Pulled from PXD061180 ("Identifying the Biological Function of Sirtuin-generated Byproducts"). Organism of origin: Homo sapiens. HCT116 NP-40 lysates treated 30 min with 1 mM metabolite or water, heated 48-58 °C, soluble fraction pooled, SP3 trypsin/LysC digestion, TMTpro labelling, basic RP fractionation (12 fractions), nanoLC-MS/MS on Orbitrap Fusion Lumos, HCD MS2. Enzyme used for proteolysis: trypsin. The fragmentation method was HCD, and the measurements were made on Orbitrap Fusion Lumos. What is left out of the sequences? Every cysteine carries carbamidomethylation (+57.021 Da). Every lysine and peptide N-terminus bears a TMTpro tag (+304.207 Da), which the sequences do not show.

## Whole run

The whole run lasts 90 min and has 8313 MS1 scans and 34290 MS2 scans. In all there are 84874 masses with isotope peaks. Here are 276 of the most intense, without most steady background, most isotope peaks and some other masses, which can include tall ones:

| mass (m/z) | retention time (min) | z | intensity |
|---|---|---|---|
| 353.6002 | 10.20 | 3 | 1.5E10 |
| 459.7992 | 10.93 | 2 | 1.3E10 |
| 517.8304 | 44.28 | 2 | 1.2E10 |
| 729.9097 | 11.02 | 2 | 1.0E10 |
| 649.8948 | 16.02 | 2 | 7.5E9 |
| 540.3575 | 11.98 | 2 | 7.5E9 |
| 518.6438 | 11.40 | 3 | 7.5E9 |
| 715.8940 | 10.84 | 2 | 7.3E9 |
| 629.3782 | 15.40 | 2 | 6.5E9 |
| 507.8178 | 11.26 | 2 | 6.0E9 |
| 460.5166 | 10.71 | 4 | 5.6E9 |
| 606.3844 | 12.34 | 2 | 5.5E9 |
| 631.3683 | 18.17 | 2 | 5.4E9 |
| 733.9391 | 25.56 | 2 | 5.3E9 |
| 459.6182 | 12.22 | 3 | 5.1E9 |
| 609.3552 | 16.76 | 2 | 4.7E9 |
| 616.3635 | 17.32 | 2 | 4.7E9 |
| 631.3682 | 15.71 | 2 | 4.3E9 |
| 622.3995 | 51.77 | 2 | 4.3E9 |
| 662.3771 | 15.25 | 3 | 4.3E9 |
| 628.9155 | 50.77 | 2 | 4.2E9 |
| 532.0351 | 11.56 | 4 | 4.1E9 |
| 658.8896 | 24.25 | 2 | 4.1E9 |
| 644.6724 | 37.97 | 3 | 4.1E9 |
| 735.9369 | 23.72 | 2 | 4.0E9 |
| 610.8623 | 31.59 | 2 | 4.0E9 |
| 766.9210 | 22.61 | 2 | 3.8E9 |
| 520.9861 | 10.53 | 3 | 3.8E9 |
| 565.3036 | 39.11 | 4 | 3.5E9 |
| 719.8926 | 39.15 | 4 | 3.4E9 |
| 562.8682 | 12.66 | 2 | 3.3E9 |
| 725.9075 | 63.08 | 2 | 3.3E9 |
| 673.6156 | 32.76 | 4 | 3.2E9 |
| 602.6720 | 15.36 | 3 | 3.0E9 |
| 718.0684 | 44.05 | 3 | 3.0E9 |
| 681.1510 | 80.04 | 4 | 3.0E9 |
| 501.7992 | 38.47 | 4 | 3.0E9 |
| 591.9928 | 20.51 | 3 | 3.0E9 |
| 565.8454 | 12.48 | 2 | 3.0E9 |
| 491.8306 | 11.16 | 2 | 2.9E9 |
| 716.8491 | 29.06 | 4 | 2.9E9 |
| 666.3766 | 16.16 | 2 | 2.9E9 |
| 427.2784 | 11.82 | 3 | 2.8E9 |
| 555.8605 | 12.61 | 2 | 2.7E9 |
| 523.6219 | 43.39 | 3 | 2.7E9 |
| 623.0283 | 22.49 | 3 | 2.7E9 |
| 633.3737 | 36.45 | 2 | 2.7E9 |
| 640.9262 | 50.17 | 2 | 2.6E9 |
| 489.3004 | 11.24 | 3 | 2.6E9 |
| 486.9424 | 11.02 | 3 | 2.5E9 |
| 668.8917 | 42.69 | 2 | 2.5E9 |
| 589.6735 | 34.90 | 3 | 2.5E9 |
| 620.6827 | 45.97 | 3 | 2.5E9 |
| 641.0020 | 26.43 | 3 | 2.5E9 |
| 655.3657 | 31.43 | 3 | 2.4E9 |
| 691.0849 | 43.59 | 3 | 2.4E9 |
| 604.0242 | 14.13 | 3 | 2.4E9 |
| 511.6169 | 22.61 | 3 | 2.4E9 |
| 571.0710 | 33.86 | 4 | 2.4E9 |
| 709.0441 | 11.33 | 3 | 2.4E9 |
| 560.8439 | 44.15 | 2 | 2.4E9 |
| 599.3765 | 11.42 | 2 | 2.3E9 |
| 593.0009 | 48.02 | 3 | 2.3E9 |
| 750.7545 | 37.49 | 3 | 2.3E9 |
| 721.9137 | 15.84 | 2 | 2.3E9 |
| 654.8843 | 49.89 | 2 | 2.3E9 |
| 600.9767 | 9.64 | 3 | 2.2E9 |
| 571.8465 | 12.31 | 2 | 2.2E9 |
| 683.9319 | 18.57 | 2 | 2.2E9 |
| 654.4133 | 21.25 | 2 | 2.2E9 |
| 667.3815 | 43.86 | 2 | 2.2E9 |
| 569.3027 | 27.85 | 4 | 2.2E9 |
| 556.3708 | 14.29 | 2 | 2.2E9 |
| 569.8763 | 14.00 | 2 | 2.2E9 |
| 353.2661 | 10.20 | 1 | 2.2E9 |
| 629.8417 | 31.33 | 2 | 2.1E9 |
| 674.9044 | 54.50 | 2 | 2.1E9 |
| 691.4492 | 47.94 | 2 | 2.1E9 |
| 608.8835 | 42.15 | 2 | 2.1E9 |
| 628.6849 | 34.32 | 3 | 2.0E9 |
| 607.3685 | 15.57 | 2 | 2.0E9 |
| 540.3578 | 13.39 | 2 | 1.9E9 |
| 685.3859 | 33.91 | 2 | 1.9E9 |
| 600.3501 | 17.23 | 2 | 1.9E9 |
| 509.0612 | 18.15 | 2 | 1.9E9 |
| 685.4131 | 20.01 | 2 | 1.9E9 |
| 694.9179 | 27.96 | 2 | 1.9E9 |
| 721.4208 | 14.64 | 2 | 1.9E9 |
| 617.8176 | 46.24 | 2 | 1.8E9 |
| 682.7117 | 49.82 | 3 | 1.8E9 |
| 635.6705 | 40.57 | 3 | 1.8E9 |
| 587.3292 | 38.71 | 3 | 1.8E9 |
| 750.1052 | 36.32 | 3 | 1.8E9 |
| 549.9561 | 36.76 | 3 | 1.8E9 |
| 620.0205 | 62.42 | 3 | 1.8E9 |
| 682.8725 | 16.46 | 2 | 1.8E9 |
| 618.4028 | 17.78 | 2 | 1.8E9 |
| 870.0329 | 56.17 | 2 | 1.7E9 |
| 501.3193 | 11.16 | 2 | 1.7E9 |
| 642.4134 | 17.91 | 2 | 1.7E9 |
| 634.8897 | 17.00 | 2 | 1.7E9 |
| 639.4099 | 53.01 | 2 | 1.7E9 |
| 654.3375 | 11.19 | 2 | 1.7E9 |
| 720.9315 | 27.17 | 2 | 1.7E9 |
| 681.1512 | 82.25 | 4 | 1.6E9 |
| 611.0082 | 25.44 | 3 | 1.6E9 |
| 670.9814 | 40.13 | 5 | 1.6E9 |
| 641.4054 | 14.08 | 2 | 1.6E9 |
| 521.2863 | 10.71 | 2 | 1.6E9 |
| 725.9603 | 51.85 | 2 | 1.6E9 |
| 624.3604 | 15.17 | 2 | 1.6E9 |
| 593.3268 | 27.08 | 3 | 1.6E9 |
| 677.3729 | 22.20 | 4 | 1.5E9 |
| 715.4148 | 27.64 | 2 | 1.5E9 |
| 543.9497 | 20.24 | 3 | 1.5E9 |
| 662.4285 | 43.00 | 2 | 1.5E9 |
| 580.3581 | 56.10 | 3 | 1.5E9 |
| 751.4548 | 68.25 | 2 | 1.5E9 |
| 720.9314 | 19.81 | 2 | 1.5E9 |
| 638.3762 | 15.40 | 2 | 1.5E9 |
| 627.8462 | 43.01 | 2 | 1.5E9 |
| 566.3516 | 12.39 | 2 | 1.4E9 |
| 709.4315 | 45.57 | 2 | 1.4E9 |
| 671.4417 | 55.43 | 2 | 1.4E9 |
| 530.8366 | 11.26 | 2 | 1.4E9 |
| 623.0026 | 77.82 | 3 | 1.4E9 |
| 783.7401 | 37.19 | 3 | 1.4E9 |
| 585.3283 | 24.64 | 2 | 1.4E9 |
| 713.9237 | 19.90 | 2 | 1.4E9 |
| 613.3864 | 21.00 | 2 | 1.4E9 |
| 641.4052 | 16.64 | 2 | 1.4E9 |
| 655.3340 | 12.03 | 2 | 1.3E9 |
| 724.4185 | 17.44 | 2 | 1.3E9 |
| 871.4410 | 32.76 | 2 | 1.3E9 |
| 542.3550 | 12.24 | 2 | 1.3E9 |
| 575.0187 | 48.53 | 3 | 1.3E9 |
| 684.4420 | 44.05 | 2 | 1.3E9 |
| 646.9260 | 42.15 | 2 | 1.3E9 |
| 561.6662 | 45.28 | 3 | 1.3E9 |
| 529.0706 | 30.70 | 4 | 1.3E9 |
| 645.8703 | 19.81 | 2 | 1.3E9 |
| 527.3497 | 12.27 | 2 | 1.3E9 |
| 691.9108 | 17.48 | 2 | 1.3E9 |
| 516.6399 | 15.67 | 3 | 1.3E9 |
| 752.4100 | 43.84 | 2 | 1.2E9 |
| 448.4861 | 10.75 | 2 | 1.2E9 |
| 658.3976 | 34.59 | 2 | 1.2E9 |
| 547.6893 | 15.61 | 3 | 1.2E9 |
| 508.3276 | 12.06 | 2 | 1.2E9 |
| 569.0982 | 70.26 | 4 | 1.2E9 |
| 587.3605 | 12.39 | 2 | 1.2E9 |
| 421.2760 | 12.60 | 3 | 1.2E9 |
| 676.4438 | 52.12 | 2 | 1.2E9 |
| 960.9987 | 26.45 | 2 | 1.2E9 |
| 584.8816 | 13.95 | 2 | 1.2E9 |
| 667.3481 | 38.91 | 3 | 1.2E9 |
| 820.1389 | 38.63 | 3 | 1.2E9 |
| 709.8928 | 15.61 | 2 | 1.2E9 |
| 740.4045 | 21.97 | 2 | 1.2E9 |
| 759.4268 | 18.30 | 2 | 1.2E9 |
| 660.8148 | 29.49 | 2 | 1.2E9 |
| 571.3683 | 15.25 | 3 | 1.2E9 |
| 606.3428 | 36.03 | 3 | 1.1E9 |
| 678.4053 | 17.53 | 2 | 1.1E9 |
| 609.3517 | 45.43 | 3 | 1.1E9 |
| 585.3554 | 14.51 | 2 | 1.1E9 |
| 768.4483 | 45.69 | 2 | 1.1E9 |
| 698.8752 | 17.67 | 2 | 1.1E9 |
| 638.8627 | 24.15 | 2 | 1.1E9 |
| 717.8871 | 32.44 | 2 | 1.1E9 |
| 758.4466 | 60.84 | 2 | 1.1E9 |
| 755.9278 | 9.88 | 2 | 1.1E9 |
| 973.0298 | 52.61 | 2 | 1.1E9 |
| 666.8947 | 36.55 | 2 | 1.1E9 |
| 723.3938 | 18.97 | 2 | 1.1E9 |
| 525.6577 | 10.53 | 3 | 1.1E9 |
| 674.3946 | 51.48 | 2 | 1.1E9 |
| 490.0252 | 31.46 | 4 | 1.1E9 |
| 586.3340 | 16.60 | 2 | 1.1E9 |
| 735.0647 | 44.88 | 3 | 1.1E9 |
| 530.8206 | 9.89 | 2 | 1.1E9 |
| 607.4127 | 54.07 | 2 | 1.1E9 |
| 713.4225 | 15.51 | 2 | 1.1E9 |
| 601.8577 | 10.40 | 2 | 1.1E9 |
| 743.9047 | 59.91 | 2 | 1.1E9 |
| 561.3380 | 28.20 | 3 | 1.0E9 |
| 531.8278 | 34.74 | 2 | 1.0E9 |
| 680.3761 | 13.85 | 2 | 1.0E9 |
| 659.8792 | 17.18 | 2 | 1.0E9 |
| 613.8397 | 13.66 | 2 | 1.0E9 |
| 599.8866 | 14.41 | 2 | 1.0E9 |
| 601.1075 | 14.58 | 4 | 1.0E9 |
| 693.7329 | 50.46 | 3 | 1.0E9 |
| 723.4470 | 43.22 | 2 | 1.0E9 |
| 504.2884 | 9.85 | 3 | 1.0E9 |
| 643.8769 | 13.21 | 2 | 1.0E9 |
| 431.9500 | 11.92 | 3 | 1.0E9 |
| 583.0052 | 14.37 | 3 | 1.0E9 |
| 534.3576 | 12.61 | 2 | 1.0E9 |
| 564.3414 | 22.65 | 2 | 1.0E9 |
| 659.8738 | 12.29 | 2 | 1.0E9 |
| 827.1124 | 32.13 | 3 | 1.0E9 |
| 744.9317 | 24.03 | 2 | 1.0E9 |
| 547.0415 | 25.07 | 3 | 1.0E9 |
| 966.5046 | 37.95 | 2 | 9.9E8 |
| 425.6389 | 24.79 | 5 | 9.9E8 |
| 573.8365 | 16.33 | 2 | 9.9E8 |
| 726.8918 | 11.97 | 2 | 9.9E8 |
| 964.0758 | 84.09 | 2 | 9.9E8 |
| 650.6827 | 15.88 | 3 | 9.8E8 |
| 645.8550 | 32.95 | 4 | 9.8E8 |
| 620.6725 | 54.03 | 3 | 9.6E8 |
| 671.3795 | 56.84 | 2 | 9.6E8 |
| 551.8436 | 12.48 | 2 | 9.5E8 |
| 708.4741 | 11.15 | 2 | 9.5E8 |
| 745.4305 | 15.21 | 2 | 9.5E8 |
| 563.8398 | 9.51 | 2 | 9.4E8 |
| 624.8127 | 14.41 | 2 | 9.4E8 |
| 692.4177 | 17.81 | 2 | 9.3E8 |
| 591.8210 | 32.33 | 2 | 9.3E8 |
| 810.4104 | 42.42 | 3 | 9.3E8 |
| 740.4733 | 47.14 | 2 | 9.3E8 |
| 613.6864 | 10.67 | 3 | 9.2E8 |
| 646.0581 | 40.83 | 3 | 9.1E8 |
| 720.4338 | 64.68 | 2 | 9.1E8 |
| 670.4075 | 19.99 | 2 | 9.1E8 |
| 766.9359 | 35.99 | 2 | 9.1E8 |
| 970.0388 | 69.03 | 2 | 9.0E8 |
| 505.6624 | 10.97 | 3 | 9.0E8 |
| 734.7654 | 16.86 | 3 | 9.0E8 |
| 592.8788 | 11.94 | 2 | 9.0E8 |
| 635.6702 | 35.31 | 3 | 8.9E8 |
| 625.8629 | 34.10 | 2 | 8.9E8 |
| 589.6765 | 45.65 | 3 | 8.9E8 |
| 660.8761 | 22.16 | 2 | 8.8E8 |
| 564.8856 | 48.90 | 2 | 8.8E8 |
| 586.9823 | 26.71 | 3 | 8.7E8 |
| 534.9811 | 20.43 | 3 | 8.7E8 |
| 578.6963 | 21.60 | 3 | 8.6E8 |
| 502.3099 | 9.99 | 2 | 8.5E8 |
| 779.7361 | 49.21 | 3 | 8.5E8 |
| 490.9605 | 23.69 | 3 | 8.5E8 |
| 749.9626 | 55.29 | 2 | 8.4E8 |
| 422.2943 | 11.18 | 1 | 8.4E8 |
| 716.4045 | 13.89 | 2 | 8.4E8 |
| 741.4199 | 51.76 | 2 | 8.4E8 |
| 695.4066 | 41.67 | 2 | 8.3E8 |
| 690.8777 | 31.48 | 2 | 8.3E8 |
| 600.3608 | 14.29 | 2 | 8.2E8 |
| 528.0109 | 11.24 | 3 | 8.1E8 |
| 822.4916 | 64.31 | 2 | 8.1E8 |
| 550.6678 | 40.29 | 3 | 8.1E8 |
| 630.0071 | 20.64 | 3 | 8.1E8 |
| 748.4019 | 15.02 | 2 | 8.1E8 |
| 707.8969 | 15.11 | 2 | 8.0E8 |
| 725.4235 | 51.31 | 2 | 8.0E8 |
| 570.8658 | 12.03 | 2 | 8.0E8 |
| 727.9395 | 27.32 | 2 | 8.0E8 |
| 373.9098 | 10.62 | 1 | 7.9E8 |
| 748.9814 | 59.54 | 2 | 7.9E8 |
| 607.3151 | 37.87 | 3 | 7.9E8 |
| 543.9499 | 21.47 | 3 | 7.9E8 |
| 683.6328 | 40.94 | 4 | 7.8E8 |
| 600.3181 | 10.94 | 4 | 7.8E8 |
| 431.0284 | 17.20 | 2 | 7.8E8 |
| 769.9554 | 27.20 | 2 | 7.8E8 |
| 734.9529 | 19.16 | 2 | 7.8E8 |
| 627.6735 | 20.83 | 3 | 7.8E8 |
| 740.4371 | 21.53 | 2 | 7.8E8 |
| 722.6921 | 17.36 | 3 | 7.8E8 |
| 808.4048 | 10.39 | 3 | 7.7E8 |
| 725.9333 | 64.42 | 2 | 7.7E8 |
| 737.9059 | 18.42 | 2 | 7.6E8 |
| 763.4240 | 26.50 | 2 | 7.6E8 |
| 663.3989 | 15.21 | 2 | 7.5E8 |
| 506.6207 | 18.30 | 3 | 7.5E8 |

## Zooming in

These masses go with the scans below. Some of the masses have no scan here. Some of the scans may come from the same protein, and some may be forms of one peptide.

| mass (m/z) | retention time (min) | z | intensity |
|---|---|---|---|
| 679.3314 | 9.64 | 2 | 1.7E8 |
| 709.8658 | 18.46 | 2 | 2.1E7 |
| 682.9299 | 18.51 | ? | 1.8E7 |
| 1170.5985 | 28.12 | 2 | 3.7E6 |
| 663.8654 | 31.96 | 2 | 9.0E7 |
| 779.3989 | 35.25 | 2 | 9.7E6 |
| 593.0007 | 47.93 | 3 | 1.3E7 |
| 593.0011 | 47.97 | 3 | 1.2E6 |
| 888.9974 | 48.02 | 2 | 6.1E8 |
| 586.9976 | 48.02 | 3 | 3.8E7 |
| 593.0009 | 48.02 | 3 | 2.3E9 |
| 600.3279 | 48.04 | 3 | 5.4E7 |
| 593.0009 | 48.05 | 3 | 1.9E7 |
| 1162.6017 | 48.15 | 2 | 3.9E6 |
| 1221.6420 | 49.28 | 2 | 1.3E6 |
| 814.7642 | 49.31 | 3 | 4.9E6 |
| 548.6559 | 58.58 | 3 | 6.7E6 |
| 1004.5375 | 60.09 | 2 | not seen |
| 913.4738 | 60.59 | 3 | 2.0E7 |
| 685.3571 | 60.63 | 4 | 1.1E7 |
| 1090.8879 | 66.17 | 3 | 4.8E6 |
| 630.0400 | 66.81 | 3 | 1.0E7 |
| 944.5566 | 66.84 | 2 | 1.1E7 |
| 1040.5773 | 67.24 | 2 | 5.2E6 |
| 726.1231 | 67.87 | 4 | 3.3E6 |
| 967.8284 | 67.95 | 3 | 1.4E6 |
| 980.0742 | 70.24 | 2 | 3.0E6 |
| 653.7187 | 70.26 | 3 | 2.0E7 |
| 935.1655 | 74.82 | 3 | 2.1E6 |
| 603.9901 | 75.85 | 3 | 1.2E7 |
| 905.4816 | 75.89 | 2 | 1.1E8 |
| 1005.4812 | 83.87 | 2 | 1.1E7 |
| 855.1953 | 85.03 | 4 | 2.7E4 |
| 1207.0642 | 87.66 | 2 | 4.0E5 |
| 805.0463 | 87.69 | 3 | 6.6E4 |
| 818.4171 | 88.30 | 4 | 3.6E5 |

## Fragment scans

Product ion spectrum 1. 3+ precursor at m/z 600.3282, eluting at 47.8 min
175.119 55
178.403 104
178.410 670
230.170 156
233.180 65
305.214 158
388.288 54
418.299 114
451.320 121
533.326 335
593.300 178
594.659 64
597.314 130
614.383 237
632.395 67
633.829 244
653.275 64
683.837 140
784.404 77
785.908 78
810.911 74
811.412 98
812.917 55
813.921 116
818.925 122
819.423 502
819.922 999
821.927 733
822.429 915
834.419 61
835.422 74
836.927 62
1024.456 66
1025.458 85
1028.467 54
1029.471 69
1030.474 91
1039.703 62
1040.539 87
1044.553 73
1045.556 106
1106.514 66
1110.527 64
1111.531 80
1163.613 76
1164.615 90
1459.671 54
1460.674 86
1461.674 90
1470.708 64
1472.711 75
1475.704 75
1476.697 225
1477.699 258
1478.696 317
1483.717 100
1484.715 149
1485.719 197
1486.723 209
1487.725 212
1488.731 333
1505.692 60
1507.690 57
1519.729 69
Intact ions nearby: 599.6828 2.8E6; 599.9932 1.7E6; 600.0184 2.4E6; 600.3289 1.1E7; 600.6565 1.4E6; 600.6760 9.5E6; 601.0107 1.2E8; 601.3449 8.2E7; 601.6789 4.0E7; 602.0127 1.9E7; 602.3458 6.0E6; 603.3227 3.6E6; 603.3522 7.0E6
Peptide call: LDVTSVEDYK with a sodium ion in place of a proton (+21.982 Da); the site is not settled (40%) or something else (60%)
Peaks accounted for: whole tag 305.21, b1 418.30, y1 451.32, b2 533.33, precursor-17^3+ 594.66, y2 614.38, b3 632.40, y8^2+ 633.83

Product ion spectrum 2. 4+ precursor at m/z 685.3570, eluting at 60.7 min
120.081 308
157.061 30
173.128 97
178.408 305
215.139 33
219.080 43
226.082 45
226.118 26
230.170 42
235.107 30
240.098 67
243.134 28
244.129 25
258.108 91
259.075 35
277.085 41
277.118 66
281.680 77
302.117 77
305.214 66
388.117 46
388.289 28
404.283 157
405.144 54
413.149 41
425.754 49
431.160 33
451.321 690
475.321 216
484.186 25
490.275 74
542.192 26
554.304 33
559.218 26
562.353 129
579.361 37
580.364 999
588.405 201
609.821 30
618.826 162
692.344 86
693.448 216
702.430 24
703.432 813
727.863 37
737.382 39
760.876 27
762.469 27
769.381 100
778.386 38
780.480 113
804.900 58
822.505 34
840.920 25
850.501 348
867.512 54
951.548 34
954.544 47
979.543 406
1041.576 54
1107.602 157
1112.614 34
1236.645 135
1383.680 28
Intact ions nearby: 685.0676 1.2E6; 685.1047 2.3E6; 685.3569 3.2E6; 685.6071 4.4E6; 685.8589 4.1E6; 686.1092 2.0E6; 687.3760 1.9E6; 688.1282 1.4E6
Peptide call: VALDFEQEM(+15.99)ATAASSSSLEK (99%)
Peaks accounted for: imm F 120.08, LE-28 internal 215.14, M(+15.99)A internal 219.08, ATA-18 internal 226.12, EQ-18 internal 240.10, LE internal 243.13, ATA internal 244.13, EQ internal 258.11, EM(+15.99)-18 internal 259.08, EM(+15.99) internal 277.09, FE internal 277.12, y2-18^2+ 281.68, whole tag 305.21, b1 404.28, QEM(+15.99) internal 405.14, y1 451.32, b2 475.32, y2-18 562.35, y2 580.36, b3 588.41, y3 693.45, b4 703.43, y4-18 762.47, y4 780.48, a5 822.51, b5 850.50, y5 867.51, a6 951.55, y6 954.54, b6 979.54, y7 1041.58, b7 1107.60, y8 1112.61, b8 1236.65, b9 1383.68

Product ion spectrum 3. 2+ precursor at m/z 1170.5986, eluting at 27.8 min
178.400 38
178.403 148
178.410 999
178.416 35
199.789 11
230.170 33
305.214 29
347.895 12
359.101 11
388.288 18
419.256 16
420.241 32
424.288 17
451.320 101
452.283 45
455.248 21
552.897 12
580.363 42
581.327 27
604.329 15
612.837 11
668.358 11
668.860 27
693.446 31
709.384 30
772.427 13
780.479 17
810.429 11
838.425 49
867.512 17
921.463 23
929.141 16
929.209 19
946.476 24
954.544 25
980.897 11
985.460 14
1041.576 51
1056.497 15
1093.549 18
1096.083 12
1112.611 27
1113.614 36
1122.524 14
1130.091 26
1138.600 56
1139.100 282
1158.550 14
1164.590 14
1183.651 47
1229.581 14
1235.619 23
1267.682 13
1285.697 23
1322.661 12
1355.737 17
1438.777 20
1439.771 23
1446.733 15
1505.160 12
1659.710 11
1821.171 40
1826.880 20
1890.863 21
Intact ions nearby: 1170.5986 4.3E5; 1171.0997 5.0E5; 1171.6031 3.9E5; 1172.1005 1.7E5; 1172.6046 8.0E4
Relative to scan 2, the neutral mass is about 398.22 Da lighter. Recurring here: that scan's y1, y2, y3, y4, y5, y6, y7 and y8. Moved by the same mass: that scan's b5 to 452.28 (b1 here), b6 to 581.33 (b2 here), b7 to 709.38 (b3 here), b8 to 838.43 (b4 here), b9 to 985.46 (b5 here).
Peptide call: FEQEM(+15.99)ATAASSSSLEK (99%)
Peaks accounted for: whole tag 305.21, a1 424.29, y1 451.32, b1 452.28, y2 580.36, b2 581.33, y3 693.45, b3 709.38, y4 780.48, a4 810.43, b4 838.43, y5 867.51, b5-64 921.46, y6 954.54, b5 985.46, y7 1041.58, b6 1056.50, b7-64 1093.55, y8 1112.61, y8 iso1 1113.61, precursor-64^2+ 1138.60, b8-64 1164.59, y9 1183.65, b9-64 1235.62, y10-17 1267.68, b10-64 1322.66, y11 1355.74, y12-64 1438.78, y12-64 iso1 1439.77

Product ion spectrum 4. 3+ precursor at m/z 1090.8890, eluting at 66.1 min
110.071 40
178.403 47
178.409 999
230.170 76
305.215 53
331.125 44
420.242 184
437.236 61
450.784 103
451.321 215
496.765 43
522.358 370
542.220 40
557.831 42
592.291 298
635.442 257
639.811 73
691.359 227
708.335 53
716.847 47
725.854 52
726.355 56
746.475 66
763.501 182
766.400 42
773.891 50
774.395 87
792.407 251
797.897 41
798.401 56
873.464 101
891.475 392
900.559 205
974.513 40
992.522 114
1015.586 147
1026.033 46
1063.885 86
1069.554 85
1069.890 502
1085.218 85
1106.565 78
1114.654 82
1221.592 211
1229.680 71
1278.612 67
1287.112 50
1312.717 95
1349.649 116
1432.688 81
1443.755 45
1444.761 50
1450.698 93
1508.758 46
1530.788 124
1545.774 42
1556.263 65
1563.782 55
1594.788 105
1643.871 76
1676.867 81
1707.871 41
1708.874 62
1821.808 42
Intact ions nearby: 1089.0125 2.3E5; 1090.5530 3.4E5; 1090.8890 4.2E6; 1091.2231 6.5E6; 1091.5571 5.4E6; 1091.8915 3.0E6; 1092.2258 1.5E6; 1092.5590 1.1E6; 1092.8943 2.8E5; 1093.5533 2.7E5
Peptide call: DGDVTVTNDGATILSM(+15.99)MDVDHQIAK (55%) or DGDVTVTNDGATILSMM(+15.99)DVDHQIAK (45%)
Fragments explained for the leading candidate: imm H 110.07, whole tag 305.22, TND internal 331.13, b1 420.24, y5^2+ 450.78, y1 451.32, y2 522.36, y7^2+ 557.83, b3 592.29, y3 635.44, b4 691.36, y4-17 746.48, y4 763.50, b5-18 774.40, b5 792.41, y11^2+ 797.90, y11^2+ iso1 798.40, b6-18 873.46, b6 891.48, y5 900.56, b7-18 974.51, b7 992.52, y6 1015.59, precursor-64^3+ 1069.55, precursor-17^3+ 1085.22, b8 1106.57, y7 1114.65, b9 1221.59, y8 1229.68, b10 1278.61, b11 1349.65, b12-18 1432.69, y10-64 1443.76, y10-64 iso1 1444.76, b12 1450.70, y11-64 1530.79, b13-18 1545.77, b13 1563.78, y11 1594.79, y12-64 1643.87, b14 1676.87, y12 1707.87, y12 iso1 1708.87

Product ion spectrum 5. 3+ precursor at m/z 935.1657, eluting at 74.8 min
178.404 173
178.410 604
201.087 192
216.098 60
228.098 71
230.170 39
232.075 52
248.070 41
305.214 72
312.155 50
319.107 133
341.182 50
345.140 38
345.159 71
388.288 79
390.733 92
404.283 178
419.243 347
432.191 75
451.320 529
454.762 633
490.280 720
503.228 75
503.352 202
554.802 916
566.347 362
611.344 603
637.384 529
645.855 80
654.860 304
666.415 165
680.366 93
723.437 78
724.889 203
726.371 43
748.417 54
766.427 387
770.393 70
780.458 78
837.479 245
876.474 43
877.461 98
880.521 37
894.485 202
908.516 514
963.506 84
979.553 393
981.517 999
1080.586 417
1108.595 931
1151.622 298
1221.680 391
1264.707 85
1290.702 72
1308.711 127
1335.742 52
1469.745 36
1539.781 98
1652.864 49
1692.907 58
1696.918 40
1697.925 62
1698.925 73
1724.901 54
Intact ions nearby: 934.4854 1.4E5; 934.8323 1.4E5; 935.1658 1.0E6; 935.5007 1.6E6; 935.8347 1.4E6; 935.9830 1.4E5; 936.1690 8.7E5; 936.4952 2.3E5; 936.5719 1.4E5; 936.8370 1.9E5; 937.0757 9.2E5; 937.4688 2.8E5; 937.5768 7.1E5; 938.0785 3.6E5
Peptide call: VVYGGGAAEISCALAVSQEADK (99%)
Peaks accounted for: AE internal 201.09, SQ internal 216.10, CA internal 232.08, SC internal 248.07, whole tag 305.21, SCA internal 319.11, SQE internal 345.14, CAL internal 345.16, b1 404.28, ISCA internal 432.19, y1 451.32, b2 503.35, y2 566.35, y3 637.38, b3 666.42, b4 723.44, y4-18 748.42, y4 766.43, b5 780.46, b6 837.48, y5-18 876.47, y5-17 877.46, a7 880.52, y5 894.49, b7 908.52, y6-18 963.51, b8 979.55, y6 981.52, y7 1080.59, b9 1108.60, y8 1151.62, b10 1221.68, y9 1264.71, b11-18 1290.70, b11 1308.71, y10 1335.74, b13 1539.78, b14 1652.86

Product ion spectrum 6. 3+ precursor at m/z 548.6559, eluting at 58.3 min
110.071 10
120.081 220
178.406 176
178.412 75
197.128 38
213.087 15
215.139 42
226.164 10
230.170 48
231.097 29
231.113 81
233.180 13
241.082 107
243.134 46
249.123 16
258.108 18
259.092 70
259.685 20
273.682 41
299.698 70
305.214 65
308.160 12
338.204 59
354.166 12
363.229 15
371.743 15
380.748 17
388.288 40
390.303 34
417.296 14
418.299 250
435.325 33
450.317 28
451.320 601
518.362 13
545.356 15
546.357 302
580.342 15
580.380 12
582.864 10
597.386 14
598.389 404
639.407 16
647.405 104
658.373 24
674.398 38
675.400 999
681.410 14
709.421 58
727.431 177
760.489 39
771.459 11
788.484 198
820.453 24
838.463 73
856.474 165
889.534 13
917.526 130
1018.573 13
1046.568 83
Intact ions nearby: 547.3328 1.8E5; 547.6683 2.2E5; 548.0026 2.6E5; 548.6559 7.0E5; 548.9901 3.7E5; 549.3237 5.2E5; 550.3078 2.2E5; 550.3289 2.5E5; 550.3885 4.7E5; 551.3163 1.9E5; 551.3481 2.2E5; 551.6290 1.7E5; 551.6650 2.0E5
Peptide call: LQEIEEFK (99%)
Peaks accounted for: imm F 120.08, EI-28 internal 215.14, y1^2+ 226.16, EE-28 internal 231.10, EE-18 internal 241.08, EI internal 243.13, QE internal 258.11, EE internal 259.09, y2^2+ 299.70, whole tag 305.21, a1 390.30, b1 418.30, y1 451.32, a2 518.36, b2 546.36, y2-18 580.38, y2 598.39, a3 647.41, b3-17 658.37, b3 675.40, y3-18 709.42, y3 727.43, a4 760.49, b4-17 771.46, b4 788.48, y4-18 838.46, y4 856.47, a5 889.53, b5 917.53, a6 1018.57, b6 1046.57

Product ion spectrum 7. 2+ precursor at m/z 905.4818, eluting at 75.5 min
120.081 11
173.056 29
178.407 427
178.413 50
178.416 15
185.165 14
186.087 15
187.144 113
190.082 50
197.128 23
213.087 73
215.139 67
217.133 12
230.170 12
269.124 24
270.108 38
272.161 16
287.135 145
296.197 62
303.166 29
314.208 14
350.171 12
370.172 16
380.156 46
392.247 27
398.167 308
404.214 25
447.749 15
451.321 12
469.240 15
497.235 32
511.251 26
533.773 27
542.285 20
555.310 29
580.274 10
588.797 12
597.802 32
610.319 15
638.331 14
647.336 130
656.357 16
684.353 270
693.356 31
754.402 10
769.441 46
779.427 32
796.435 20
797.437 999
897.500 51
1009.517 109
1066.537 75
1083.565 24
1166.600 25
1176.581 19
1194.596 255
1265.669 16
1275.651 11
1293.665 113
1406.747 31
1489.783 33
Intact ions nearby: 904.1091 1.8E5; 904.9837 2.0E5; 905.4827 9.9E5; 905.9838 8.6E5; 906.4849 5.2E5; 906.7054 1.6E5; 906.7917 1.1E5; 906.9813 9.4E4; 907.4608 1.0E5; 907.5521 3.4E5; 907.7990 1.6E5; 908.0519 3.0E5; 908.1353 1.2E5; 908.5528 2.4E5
Peptide call: SYELPDGQVITIGN (99%)
Peaks accounted for: y2-17 173.06, GQ internal 186.09, IT-28 internal 187.14, y2 190.08, IT-18 internal 197.13, PD internal 213.09, IT internal 215.14, PDG internal 270.11, TIG internal 272.16, VIT-18 internal 296.20, y3 303.17, VIT internal 314.21, b1 392.25, PDGQ internal 398.17, y4 404.21, PDGQV internal 497.24, b2 555.31, PDGQVI internal 610.32, a3 656.36, b3 684.35, a4 769.44, b4-18 779.43, b4 797.44, b6 1009.52, b7 1066.54, a8 1166.60, b8-18 1176.58, b8 1194.60, a9 1265.67, b9-18 1275.65, b9 1293.67, b10 1406.75, b11-18 1489.78

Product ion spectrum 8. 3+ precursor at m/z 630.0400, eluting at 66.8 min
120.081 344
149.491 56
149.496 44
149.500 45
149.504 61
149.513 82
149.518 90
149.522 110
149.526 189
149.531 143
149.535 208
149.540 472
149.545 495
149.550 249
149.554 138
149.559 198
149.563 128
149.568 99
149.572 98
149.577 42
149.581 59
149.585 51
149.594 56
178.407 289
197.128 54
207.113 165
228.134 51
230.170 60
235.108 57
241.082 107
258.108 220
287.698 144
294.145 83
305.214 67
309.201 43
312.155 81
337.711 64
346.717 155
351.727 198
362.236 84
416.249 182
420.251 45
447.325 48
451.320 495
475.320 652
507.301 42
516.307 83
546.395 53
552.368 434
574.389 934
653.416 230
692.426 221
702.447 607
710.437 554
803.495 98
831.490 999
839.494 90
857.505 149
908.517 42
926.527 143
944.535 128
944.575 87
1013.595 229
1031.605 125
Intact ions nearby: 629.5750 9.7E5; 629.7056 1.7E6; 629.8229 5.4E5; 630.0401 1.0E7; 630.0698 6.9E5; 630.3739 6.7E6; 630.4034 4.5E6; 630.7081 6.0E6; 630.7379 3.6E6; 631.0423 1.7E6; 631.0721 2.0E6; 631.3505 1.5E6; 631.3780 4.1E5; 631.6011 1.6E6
Peptide call: GLVQEISFGTTK (99%)
Peaks accounted for: imm F 120.08, SF-28 internal 207.11, VQ internal 228.13, SF internal 235.11, QE internal 258.11, whole tag 305.21, y4-18^2+ 346.72, b1 362.24, y5-18^2+ 420.25, a2 447.33, y1 451.32, b2 475.32, a3 546.40, y2 552.37, b3 574.39, y3 653.42, y4-18 692.43, b4 702.45, y4 710.44, a5 803.50, b5 831.49, y5-18 839.49, y5 857.51, y6-18 926.53, y6 944.54, b6 944.58, b7-18 1013.60, b7 1031.61

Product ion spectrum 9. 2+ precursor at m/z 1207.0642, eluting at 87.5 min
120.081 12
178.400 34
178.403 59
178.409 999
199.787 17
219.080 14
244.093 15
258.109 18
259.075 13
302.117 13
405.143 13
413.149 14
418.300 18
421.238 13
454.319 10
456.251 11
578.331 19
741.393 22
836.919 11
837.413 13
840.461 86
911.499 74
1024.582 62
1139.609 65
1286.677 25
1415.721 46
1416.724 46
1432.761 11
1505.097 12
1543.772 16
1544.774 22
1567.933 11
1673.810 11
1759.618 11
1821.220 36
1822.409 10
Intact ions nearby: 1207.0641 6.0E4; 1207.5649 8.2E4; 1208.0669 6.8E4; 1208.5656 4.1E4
Peptide call: LCYVALDFEQEM(+15.99)ATAASSS (99%)
Peaks accounted for: imm F 120.08, QEM(+15.99) internal 405.14, b1 418.30, b2 578.33, b3 741.39, b4 840.46, b5 911.50, b6 1024.58, b7 1139.61, b8 1286.68, b9 1415.72, b9 iso1 1416.72, b10 1543.77, b10 iso1 1544.77

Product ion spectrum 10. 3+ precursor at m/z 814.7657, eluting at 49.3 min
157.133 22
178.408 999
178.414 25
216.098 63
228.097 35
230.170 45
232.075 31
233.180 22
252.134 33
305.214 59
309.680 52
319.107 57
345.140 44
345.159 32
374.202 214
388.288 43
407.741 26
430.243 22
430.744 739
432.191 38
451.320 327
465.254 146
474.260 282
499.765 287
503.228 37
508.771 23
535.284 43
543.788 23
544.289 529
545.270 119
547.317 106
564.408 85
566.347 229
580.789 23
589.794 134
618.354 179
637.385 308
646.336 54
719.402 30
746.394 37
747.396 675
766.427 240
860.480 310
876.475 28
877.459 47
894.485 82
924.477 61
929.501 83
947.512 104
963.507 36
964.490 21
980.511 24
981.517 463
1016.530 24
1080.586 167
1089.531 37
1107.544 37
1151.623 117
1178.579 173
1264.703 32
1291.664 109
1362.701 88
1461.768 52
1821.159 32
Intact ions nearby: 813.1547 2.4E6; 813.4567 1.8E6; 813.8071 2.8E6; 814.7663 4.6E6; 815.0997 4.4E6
Against scan 5, this peptide measures about 361.20 Da lighter. The peaks in common include that scan's y2, y3, y4, y5, y6, y7, y8 and y9. Moved by the same mass: scan 5's b7 to 547.32 (b4 here), b8 to 618.35 (b5 here), b9 to 747.40 (b6 here), b10 to 860.48 (b7 here), b11 to 947.51 (b8 here).
Peptide call: GGGAAEISCALAVSQEADK (99%)
Peaks accounted for: SQ internal 216.10, CA internal 232.08, whole tag 305.21, SCA internal 319.11, SQE internal 345.14, CAL internal 345.16, ISCA internal 432.19, y1 451.32, b4 547.32, y2 566.35, b5 618.35, y3 637.39, a6 719.40, b6 747.40, y4 766.43, b7 860.48, y5-18 876.48, y5-17 877.46, y5 894.49, b8-18 929.50, b8 947.51, y6-18 963.51, y6-17 964.49, y6 981.52, y7 1080.59, b9-18 1089.53, b9 1107.54, y8 1151.62, b10 1178.58, y9 1264.70, b11 1291.66, b12 1362.70, b13 1461.77

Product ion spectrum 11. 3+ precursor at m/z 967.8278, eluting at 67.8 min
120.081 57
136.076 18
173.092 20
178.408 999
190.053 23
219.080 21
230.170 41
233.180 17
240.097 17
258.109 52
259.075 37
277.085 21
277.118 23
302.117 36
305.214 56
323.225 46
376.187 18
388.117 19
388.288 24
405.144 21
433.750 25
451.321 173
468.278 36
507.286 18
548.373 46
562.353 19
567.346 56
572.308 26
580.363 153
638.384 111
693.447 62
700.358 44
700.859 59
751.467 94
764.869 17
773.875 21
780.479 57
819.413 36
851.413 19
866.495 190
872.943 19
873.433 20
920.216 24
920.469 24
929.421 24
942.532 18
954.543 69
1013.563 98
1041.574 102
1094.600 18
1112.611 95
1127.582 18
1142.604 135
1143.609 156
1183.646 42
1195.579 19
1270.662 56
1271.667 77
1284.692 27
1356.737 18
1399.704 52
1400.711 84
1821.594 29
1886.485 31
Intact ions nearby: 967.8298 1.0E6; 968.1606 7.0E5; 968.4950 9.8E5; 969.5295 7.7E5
Relative to scan 2, this peptide measures about 163.06 Da heavier. Recurring here: that scan's y1, y2, y3, y4, y6, y7 and y8. Shifted by that mass: that scan's b1 to 567.35 (b2 here), b2 to 638.38 (b3 here), b3 to 751.47 (b4 here), b4 to 866.50 (b5 here), b5 to 1013.56 (b6 here).
Peptide call: YVALDFEQEM(+15.99)ATAASSSSLEK (99%)
Peaks accounted for: imm F 120.08, imm Y 136.08, AT internal 173.09, M(+15.99)A internal 219.08, EQ-18 internal 240.10, EQ internal 258.11, EM(+15.99)-18 internal 259.08, EM(+15.99) internal 277.09, FE internal 277.12, whole tag 305.21, LDF internal 376.19, QEM(+15.99) internal 405.14, y1 451.32, b1 468.28, y2-18 562.35, b2 567.35, y2 580.36, b3 638.38, y3 693.45, b4 751.47, y4 780.48, b5 866.50, y6 954.54, b6 1013.56, y7 1041.57, y8-18 1094.60, y8 1112.61, b7 1142.60, b7 iso1 1143.61, y9 1183.65, b8 1270.66, b8 iso1 1271.67, y10 1284.69, b9 1399.70, b9 iso1 1400.71

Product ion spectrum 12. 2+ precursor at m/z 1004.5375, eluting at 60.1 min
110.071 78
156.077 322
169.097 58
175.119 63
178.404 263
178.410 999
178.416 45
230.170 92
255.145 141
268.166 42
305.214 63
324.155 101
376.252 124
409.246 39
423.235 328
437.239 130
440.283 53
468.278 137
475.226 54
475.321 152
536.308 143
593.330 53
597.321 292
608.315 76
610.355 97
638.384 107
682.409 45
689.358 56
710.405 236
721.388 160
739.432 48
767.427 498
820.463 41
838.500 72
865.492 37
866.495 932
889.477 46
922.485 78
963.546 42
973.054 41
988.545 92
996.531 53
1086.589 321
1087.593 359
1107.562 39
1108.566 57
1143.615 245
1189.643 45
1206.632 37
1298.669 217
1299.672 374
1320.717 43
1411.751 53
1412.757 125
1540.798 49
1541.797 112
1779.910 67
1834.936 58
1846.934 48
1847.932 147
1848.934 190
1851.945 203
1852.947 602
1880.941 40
Peptide call: YELPDGQVITIGNER (99%)
Peaks accounted for: y1 175.12, whole tag 305.21, a1 440.28, b1 468.28, y4 475.23, b2 597.32, a3 682.41, y6 689.36, b3 710.41, b5 922.49, y10 1086.59, y10 iso1 1087.59, b7 1107.56, b8 1206.63, y12 1298.67, y13 1411.75, y14 1540.80

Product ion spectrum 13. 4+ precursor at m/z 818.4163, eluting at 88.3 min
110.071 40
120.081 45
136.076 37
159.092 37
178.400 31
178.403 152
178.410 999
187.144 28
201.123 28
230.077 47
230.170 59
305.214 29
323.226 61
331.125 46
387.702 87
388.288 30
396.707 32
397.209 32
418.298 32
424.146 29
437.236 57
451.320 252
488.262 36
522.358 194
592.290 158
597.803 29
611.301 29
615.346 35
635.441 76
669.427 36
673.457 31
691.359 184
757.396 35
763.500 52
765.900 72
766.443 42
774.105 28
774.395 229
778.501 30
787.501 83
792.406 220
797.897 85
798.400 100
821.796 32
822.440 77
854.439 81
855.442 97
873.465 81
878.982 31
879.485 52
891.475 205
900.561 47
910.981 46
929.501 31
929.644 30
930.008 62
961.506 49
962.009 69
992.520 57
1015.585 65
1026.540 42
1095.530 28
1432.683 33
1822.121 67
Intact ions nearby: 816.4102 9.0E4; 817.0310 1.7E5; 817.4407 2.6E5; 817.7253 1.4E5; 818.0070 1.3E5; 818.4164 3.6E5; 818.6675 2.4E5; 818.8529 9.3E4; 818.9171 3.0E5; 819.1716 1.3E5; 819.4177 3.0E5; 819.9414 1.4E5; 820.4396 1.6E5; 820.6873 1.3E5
Peptide call: DGDVTVTNDGATILSM(+15.99)MDVDHQIAK (60%) or DGDVTVTNDGATILSMM(+15.99)DVDHQIAK (40%)
Fragments explained for the leading candidate: imm H 110.07, VT internal 201.12, ND internal 230.08, whole tag 305.21, TND internal 331.13, y1 451.32, y2 522.36, b3 592.29, y8^2+ 615.35, y3 635.44, b4 691.36, y4 763.50, y11-64^2+ 765.90, b5-18 774.40, b5 792.41, y11^2+ 797.90, y11^2+ iso1 798.40, y12-64^2+ 822.44, y12^2+ 854.44, b6-18 873.47, y13-64^2+ 878.98, y13-64^2+ iso1 879.49, b6 891.48, y5 900.56, y13^2+ 910.98, y14-64^2+ 929.50, y14-64^2+ iso1 930.01, y14^2+ 961.51, y14^2+ iso1 962.01, b7 992.52, y6 1015.59, b12-18 1432.68

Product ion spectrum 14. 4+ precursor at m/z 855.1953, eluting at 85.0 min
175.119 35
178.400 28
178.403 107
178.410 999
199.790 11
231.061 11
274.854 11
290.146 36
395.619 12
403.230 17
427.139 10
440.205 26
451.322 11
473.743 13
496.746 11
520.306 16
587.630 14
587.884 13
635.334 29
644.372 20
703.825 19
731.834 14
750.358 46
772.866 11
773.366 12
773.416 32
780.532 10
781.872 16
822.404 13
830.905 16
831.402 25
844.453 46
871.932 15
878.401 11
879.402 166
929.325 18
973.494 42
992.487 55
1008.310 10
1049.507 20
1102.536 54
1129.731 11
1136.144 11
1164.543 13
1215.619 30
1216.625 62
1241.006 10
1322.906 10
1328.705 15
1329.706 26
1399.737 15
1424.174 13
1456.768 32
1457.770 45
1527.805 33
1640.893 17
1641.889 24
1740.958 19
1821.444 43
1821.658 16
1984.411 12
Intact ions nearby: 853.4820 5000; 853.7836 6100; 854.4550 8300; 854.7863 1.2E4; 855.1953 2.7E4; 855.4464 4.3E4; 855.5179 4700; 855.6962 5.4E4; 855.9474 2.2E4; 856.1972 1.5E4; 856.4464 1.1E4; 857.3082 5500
Peptide call: SQDDEIGDGTTGVVVLAGALLEEAEQLLDR (99%)
Peaks accounted for: y1 175.12, y2 290.15, y3 403.23, b2 520.31, b3 635.33, y5 644.37, b4 750.36, y6 773.42, y7 844.45, b5 879.40, y8 973.49, b6 992.49, b7 1049.51, y9 1102.54, b8 1164.54, y10 1215.62, y11 1328.71, y12 1399.74, y13 1456.77, y13 iso1 1457.77, y14 1527.81, y15 1640.89, y15 iso1 1641.89

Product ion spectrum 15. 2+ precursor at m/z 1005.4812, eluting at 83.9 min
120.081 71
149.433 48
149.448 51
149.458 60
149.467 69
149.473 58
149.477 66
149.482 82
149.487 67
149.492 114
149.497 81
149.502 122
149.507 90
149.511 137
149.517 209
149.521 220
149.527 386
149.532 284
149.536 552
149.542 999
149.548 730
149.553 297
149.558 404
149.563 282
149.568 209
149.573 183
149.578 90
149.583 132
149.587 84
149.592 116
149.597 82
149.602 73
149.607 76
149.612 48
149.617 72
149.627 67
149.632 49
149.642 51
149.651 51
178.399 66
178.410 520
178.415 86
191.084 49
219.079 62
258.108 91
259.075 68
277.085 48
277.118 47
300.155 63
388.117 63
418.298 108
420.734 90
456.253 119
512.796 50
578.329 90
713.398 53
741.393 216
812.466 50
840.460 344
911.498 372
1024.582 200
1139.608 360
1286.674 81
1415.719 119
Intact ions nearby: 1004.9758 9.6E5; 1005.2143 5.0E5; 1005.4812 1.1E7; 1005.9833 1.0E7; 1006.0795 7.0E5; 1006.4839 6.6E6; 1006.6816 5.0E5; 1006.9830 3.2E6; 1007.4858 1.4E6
Compared with scan 9, the neutral mass is about 403.17 Da lighter. Recurring here: scan 9's b2, b3, b4, b5, b6, b7, b8 and b9.
Peptide call: LCYVALDFEQEM(+15.99)AT (99%)
Peaks accounted for: imm F 120.08, b1 418.30, b2 578.33, a3 713.40, b3 741.39, a4 812.47, b4 840.46, b5 911.50, b6 1024.58, b7 1139.61, b8 1286.67, b9 1415.72

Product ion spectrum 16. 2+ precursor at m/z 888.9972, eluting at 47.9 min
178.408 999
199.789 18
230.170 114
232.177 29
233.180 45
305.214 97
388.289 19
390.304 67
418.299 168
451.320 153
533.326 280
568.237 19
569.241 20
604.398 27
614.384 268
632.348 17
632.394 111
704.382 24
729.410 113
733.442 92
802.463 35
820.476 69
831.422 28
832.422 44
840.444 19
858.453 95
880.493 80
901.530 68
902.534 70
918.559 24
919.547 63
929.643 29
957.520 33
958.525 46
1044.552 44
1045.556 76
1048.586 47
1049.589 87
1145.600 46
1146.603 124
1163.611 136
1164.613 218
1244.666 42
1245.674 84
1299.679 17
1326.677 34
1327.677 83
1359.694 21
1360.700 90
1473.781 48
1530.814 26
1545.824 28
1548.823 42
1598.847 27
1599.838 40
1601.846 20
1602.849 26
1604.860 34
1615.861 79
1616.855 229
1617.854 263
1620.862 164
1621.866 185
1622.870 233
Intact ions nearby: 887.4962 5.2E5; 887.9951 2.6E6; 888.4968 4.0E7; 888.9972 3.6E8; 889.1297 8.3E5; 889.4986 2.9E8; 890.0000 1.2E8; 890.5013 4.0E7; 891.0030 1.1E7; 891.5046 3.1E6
Peptide call: LDVTSVEDYK (99%)
Peaks accounted for: whole tag 305.21, a1 390.30, b1 418.30, y1 451.32, b2 533.33, a3 604.40, y2 614.38, b3 632.39, y3 729.41, b4 733.44, b5-18 802.46, b5 820.48, y4-18 840.44, y4 858.45, precursor-17^2+ 880.49, b6-18 901.53, b6-18 iso1 902.53, b6 919.55, y5 957.52, y6 1044.55, b7 1048.59, y7 1145.60, b8 1163.61, y8 1244.67, b9 1326.68, y9 1359.69

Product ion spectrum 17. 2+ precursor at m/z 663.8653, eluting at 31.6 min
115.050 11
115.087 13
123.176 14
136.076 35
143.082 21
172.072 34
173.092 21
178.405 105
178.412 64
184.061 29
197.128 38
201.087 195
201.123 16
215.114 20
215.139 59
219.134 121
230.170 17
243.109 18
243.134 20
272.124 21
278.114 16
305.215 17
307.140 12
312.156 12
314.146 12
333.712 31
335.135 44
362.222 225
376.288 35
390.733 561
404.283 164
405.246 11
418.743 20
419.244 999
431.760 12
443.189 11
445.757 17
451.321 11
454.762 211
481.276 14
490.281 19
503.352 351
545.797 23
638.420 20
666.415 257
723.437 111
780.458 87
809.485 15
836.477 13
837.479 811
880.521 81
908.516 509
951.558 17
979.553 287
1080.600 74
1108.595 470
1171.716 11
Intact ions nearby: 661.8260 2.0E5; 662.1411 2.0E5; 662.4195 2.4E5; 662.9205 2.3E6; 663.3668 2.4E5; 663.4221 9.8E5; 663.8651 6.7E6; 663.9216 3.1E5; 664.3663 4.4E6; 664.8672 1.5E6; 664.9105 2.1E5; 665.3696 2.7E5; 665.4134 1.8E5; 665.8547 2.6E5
Against scan 5, the neutral mass is about 1476.76 Da lighter. Recurring here: that scan's b2, b3, b4, b5, b6, b7, b8 and b9.
Peptide call: VVYGGGAAEIS (99%)
Peaks accounted for: GG internal 115.05, AA-28 internal 115.09, imm Y 136.08, AA internal 143.08, GGG internal 172.07, AE-28 internal 173.09, AE internal 201.09, y2-18 201.12, EI-28 internal 215.14, y2 219.13, GGGA internal 243.11, EI internal 243.13, AAE internal 272.12, YGG internal 278.11, whole tag 305.22, YGGG internal 335.14, a1 376.29, b1 404.28, b2 503.35, a3 638.42, b3 666.42, b4 723.44, b5 780.46, a6 809.49, b6 837.48, a7 880.52, b7 908.52, a8 951.56, b8 979.55, a9 1080.60, b9 1108.60

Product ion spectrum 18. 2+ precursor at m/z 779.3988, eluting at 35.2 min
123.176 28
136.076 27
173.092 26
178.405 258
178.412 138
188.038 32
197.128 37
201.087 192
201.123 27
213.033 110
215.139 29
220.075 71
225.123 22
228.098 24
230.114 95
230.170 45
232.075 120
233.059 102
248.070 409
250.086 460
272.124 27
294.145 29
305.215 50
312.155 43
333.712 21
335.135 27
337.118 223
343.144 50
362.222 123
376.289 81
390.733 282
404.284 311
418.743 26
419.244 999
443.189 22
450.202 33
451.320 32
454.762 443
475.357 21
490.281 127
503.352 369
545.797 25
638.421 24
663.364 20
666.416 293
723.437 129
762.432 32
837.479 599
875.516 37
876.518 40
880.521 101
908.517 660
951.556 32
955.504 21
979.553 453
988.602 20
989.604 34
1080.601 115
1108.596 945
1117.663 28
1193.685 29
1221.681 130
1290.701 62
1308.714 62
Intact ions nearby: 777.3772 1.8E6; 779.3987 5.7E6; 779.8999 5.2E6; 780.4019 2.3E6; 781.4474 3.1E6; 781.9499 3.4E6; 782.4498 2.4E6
Against scan 17, this peptide measures about 231.07 Da heavier. The peaks in common include that scan's b1, b2, b3, b4, b6, b7, b8 and b9. Shifted by that mass: scan 17's y2 to 450.20 (y4 here).
Peptide call: VVYGGGAAEISCA (99%)
Peaks accounted for: imm Y 136.08, AE-28 internal 173.09, AE internal 201.09, IS internal 201.12, SC-28 internal 220.08, y2-18 232.08, SC internal 248.07, y2 250.09, AAE internal 272.12, whole tag 305.22, YGGG internal 335.14, y3 337.12, a1 376.29, b1 404.28, y4 450.20, a2 475.36, b2 503.35, a3 638.42, b3 666.42, b4 723.44, b6 837.48, a7 880.52, b7 908.52, a8 951.56, b8 979.55, a9 1080.60, b9 1108.60, a10 1193.69, b10 1221.68, b11-18 1290.70, b11 1308.71

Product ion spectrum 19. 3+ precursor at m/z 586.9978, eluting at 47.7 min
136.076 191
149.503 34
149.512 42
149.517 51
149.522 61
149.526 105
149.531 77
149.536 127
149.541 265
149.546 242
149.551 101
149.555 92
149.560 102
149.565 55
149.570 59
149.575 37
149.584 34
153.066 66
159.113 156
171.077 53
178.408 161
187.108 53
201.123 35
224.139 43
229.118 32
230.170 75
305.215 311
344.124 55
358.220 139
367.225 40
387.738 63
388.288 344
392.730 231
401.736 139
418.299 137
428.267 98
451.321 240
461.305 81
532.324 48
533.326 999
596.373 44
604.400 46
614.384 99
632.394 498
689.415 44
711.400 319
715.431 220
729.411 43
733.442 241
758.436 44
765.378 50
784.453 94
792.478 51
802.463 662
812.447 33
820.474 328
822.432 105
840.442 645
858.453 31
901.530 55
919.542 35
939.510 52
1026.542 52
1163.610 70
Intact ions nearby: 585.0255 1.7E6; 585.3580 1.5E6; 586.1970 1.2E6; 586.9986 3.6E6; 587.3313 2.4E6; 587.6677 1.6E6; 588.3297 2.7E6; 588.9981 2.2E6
Peptide call: unassigned

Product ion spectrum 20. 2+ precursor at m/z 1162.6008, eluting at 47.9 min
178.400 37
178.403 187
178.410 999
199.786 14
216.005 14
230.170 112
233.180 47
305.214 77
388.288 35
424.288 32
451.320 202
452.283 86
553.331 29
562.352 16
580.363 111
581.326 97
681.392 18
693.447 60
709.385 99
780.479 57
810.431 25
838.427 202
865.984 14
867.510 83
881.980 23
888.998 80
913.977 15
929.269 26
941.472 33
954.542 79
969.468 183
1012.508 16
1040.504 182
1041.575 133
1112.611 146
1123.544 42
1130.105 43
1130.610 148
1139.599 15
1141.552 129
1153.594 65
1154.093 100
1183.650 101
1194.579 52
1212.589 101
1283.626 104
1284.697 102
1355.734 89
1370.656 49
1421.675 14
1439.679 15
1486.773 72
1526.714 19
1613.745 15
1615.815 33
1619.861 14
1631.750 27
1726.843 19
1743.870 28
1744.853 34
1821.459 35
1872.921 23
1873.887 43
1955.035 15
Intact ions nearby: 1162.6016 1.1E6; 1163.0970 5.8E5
Relative to scan 3, this peptide measures about 16.00 Da lighter. The peaks in common include scan 3's y3, y4, y5, y6, y7, y8, y9 and y11. Moved by the same mass: scan 3's b5 to 969.47, b6 to 1040.50.
Peptide call: FEQEMATAASSSSLEK (99%)
Peaks accounted for: whole tag 305.21, a1 424.29, y1 451.32, b1 452.28, a2 553.33, y2-18 562.35, y2 580.36, b2 581.33, a3 681.39, y3 693.45, b3 709.39, y4 780.48, a4 810.43, b4 838.43, y5 867.51, a5 941.47, y6 954.54, b5 969.47, a6 1012.51, b6 1040.50, y7 1041.58, y8 1112.61, b7-18 1123.54, b7 1141.55, precursor-18^2+ 1153.59, precursor-17^2+ 1154.09, y9 1183.65, b8-18 1194.58, b8 1212.59, b9 1283.63, y10 1284.70, y11 1355.73, b10 1370.66, b11-18 1439.68, y12 1486.77, b12-18 1526.71, b13-18 1613.75, y13 1615.82, b13 1631.75, b14-18 1726.84, y14 1743.87, b14 1744.85, y15 1872.92, b15 1873.89

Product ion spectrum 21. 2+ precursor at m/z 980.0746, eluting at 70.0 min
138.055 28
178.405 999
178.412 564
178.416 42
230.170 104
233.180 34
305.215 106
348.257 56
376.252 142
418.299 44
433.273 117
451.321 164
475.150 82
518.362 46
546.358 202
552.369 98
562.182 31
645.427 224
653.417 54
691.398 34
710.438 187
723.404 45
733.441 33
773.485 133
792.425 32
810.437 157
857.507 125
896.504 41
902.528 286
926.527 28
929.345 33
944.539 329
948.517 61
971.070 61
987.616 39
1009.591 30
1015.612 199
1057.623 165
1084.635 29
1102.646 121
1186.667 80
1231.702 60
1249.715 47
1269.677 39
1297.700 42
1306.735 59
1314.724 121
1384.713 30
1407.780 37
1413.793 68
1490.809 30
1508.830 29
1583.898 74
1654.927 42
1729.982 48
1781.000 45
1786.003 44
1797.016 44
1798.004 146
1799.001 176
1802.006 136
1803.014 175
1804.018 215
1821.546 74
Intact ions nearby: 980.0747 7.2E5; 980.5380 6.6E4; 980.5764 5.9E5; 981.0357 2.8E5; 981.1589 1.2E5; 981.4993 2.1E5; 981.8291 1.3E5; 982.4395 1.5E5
Against scan 8, this peptide measures about 71.04 Da heavier. Shared peaks include that scan's y1, y2, y3, y4, y5 and y6. Moved by the same mass: scan 8's b1 to 433.27 (b2 here), b2 to 546.36 (b3 here), b3 to 645.43 (b4 here), b4 to 773.49 (b5 here), b5 to 902.53 (b6 here).
Peptide call: AGLVQEISFGTTK (99%)
Peaks accounted for: whole tag 305.22, a1 348.26, b1 376.25, b2 433.27, y1 451.32, a3 518.36, b3 546.36, y2 552.37, b4 645.43, y3 653.42, y4 710.44, b5 773.49, y5 857.51, b6 902.53, y6-18 926.53, y6 944.54, precursor-18^2+ 971.07, a7 987.62, b7 1015.61, y7 1057.62, b8-18 1084.64, b8 1102.65, y8 1186.67, b9-18 1231.70, b9 1249.72, y9-17 1297.70, b10 1306.74, y9 1314.72, b11 1407.78, y10 1413.79, b12-18 1490.81, b12 1508.83, y12 1583.90

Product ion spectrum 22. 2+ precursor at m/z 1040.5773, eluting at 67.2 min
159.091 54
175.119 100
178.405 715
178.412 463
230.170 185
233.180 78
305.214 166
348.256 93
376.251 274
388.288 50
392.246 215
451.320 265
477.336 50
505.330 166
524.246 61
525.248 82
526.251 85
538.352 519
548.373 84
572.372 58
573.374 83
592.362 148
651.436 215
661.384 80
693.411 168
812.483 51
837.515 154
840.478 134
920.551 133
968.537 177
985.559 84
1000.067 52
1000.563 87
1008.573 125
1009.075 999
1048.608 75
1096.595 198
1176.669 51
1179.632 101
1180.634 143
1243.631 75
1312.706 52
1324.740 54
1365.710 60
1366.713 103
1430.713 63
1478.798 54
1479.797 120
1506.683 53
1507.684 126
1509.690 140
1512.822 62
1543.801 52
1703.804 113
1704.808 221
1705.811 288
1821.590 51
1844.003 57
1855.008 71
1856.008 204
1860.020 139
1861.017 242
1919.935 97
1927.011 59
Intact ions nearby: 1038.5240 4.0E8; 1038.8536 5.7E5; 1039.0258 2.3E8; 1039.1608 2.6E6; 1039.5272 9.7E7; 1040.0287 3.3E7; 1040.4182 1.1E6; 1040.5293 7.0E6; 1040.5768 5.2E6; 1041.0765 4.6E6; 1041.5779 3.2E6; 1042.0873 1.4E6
Peptide call: SLSTFQQM(+15.99)WISK (99%)
Peaks accounted for: imm W 159.09, whole tag 305.21, b1 392.25, y1 451.32, a2 477.34, b2 505.33, y2 538.35, b3 592.36, y3 651.44, b4 693.41, a5 812.48, y4 837.52, b5 840.48, y5-64 920.55, b6 968.54, precursor-64^2+ 1008.57, y6-64 1048.61, b7 1096.60, y7-64 1176.67, b8-64 1179.63, b8-64 iso1 1180.63, b8 1243.63, b9-64 1365.71, b10-64 1478.80

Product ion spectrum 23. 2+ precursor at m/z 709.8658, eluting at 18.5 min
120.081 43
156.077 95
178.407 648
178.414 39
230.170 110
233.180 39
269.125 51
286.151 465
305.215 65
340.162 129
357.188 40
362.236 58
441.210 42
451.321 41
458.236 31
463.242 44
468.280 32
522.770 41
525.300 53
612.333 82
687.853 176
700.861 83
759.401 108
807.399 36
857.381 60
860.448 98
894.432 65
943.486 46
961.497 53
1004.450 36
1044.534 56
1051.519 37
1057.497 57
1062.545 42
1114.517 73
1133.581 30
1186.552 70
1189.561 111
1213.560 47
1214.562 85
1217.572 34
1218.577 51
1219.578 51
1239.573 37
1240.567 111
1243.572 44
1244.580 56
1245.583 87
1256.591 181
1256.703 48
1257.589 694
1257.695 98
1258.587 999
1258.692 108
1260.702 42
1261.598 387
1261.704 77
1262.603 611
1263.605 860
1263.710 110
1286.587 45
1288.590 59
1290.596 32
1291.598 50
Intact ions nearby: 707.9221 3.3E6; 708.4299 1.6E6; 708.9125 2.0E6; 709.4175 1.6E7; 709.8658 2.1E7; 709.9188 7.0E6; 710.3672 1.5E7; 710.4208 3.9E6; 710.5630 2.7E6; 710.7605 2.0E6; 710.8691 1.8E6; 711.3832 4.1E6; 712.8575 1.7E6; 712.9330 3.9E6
Peptide call: GYSFTTTAE(-18.01)R (80%) or something else (20%)
Peaks accounted for: imm F 120.08, y2-17 269.13, y2 286.15, whole tag 305.22, y3-17 340.16, y3 357.19, b1 362.24, y4-17 441.21, y4 458.24, b2 525.30, b3 612.33, precursor-18^2+ 700.86, b4 759.40, y7 807.40, b5 860.45, y8 894.43, b6-18 943.49, b6 961.50, b7-18 1044.53, y9 1057.50, b7 1062.55, b8 1133.58

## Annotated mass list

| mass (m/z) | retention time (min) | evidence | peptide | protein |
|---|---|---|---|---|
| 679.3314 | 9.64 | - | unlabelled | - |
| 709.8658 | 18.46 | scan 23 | GYSFTTTAE(-18.01)R (uncertain) | ACTG1 (or a close relative), if the peptide is right |
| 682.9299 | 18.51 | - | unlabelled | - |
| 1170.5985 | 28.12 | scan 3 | FEQEM(+15.99)ATAASSSSLEK | ACTG1 (or a close relative) |
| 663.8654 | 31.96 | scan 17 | VVYGGGAAEIS | CCT5 |
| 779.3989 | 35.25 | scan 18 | VVYGGGAAEISCA | CCT5 |
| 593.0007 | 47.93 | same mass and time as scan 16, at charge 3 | LDVTSVEDYK | CCT5 |
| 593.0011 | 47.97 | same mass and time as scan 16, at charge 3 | LDVTSVEDYK | CCT5 |
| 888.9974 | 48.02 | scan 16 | LDVTSVEDYK | CCT5 |
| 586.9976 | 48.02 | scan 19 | unlabelled | - |
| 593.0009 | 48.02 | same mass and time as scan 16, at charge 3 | LDVTSVEDYK | CCT5 |
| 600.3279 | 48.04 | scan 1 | LDVTSVEDYK with a sodium ion in place of a proton (+21.982 Da); the site is not settled (only a guess) | CCT5, if the peptide is right |
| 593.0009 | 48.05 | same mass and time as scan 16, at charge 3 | LDVTSVEDYK | CCT5 |
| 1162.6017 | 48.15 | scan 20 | FEQEMATAASSSSLEK | ACTG1 (or a close relative) |
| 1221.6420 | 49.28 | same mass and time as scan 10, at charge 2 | GGGAAEISCALAVSQEADK | CCT5 |
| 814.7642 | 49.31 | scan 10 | GGGAAEISCALAVSQEADK | CCT5 |
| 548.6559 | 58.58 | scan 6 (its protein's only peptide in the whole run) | LQEIEEFK | PET100 (rests on one peptide) |
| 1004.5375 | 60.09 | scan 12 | YELPDGQVITIGNER | ACTG1 (or a close relative) |
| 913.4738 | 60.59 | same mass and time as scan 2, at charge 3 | VALDFEQEM(+15.99)ATAASSSSLEK | ACTG1 (or a close relative) |
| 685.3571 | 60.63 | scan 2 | VALDFEQEM(+15.99)ATAASSSSLEK | ACTG1 (or a close relative) |
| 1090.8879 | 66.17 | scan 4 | DGDVTVTNDGATILSM(+15.99)MDVDHQIAK (site uncertain) | CCT5 |
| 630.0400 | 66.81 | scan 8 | GLVQEISFGTTK | CCT5 |
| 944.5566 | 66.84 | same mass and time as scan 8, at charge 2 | GLVQEISFGTTK | CCT5 |
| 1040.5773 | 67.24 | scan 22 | SLSTFQQM(+15.99)WISK | ACTG1 (or a close relative) |
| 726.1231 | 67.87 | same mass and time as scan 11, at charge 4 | YVALDFEQEM(+15.99)ATAASSSSLEK | ACTG1 (or a close relative) |
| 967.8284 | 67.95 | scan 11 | YVALDFEQEM(+15.99)ATAASSSSLEK | ACTG1 (or a close relative) |
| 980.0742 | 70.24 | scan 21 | AGLVQEISFGTTK | CCT5 |
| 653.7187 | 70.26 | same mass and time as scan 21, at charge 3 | AGLVQEISFGTTK | CCT5 |
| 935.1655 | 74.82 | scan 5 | VVYGGGAAEISCALAVSQEADK | CCT5 |
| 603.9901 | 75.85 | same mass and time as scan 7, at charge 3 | SYELPDGQVITIGN | ACTG1 (or a close relative) |
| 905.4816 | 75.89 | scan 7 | SYELPDGQVITIGN | ACTG1 (or a close relative) |
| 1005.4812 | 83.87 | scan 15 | LCYVALDFEQEM(+15.99)AT | ACTG1 (or a close relative) |
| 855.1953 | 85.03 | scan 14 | SQDDEIGDGTTGVVVLAGALLEEAEQLLDR | CCT5 |
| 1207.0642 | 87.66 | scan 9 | LCYVALDFEQEM(+15.99)ATAASSS | ACTG1 (or a close relative) |
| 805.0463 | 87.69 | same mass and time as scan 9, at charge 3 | LCYVALDFEQEM(+15.99)ATAASSS | ACTG1 (or a close relative) |
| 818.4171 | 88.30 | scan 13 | DGDVTVTNDGATILSM(+15.99)MDVDHQIAK (site uncertain) | CCT5 |

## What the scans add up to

- Scans 2, 3, 7, 9, 11, 12, 15, 20 and 22: 8 peptides of Actin, cytoplasmic 2 (ACTG1, P63261). These scans cover residues 216-254 and 348-359 of its 375 residues. Each could also come from a close relative. Scan 23 may belong here too.
- Scans 4, 5, 8, 10, 13, 14, 16, 17, 18 and 21: 9 peptides of T-complex protein 1 subunit epsilon (CCT5, P48643). These scans cover residues 65-89, 97-126, 266-275, 356-368 and 418-439 of its 541 residues. Scan 1 may belong here too.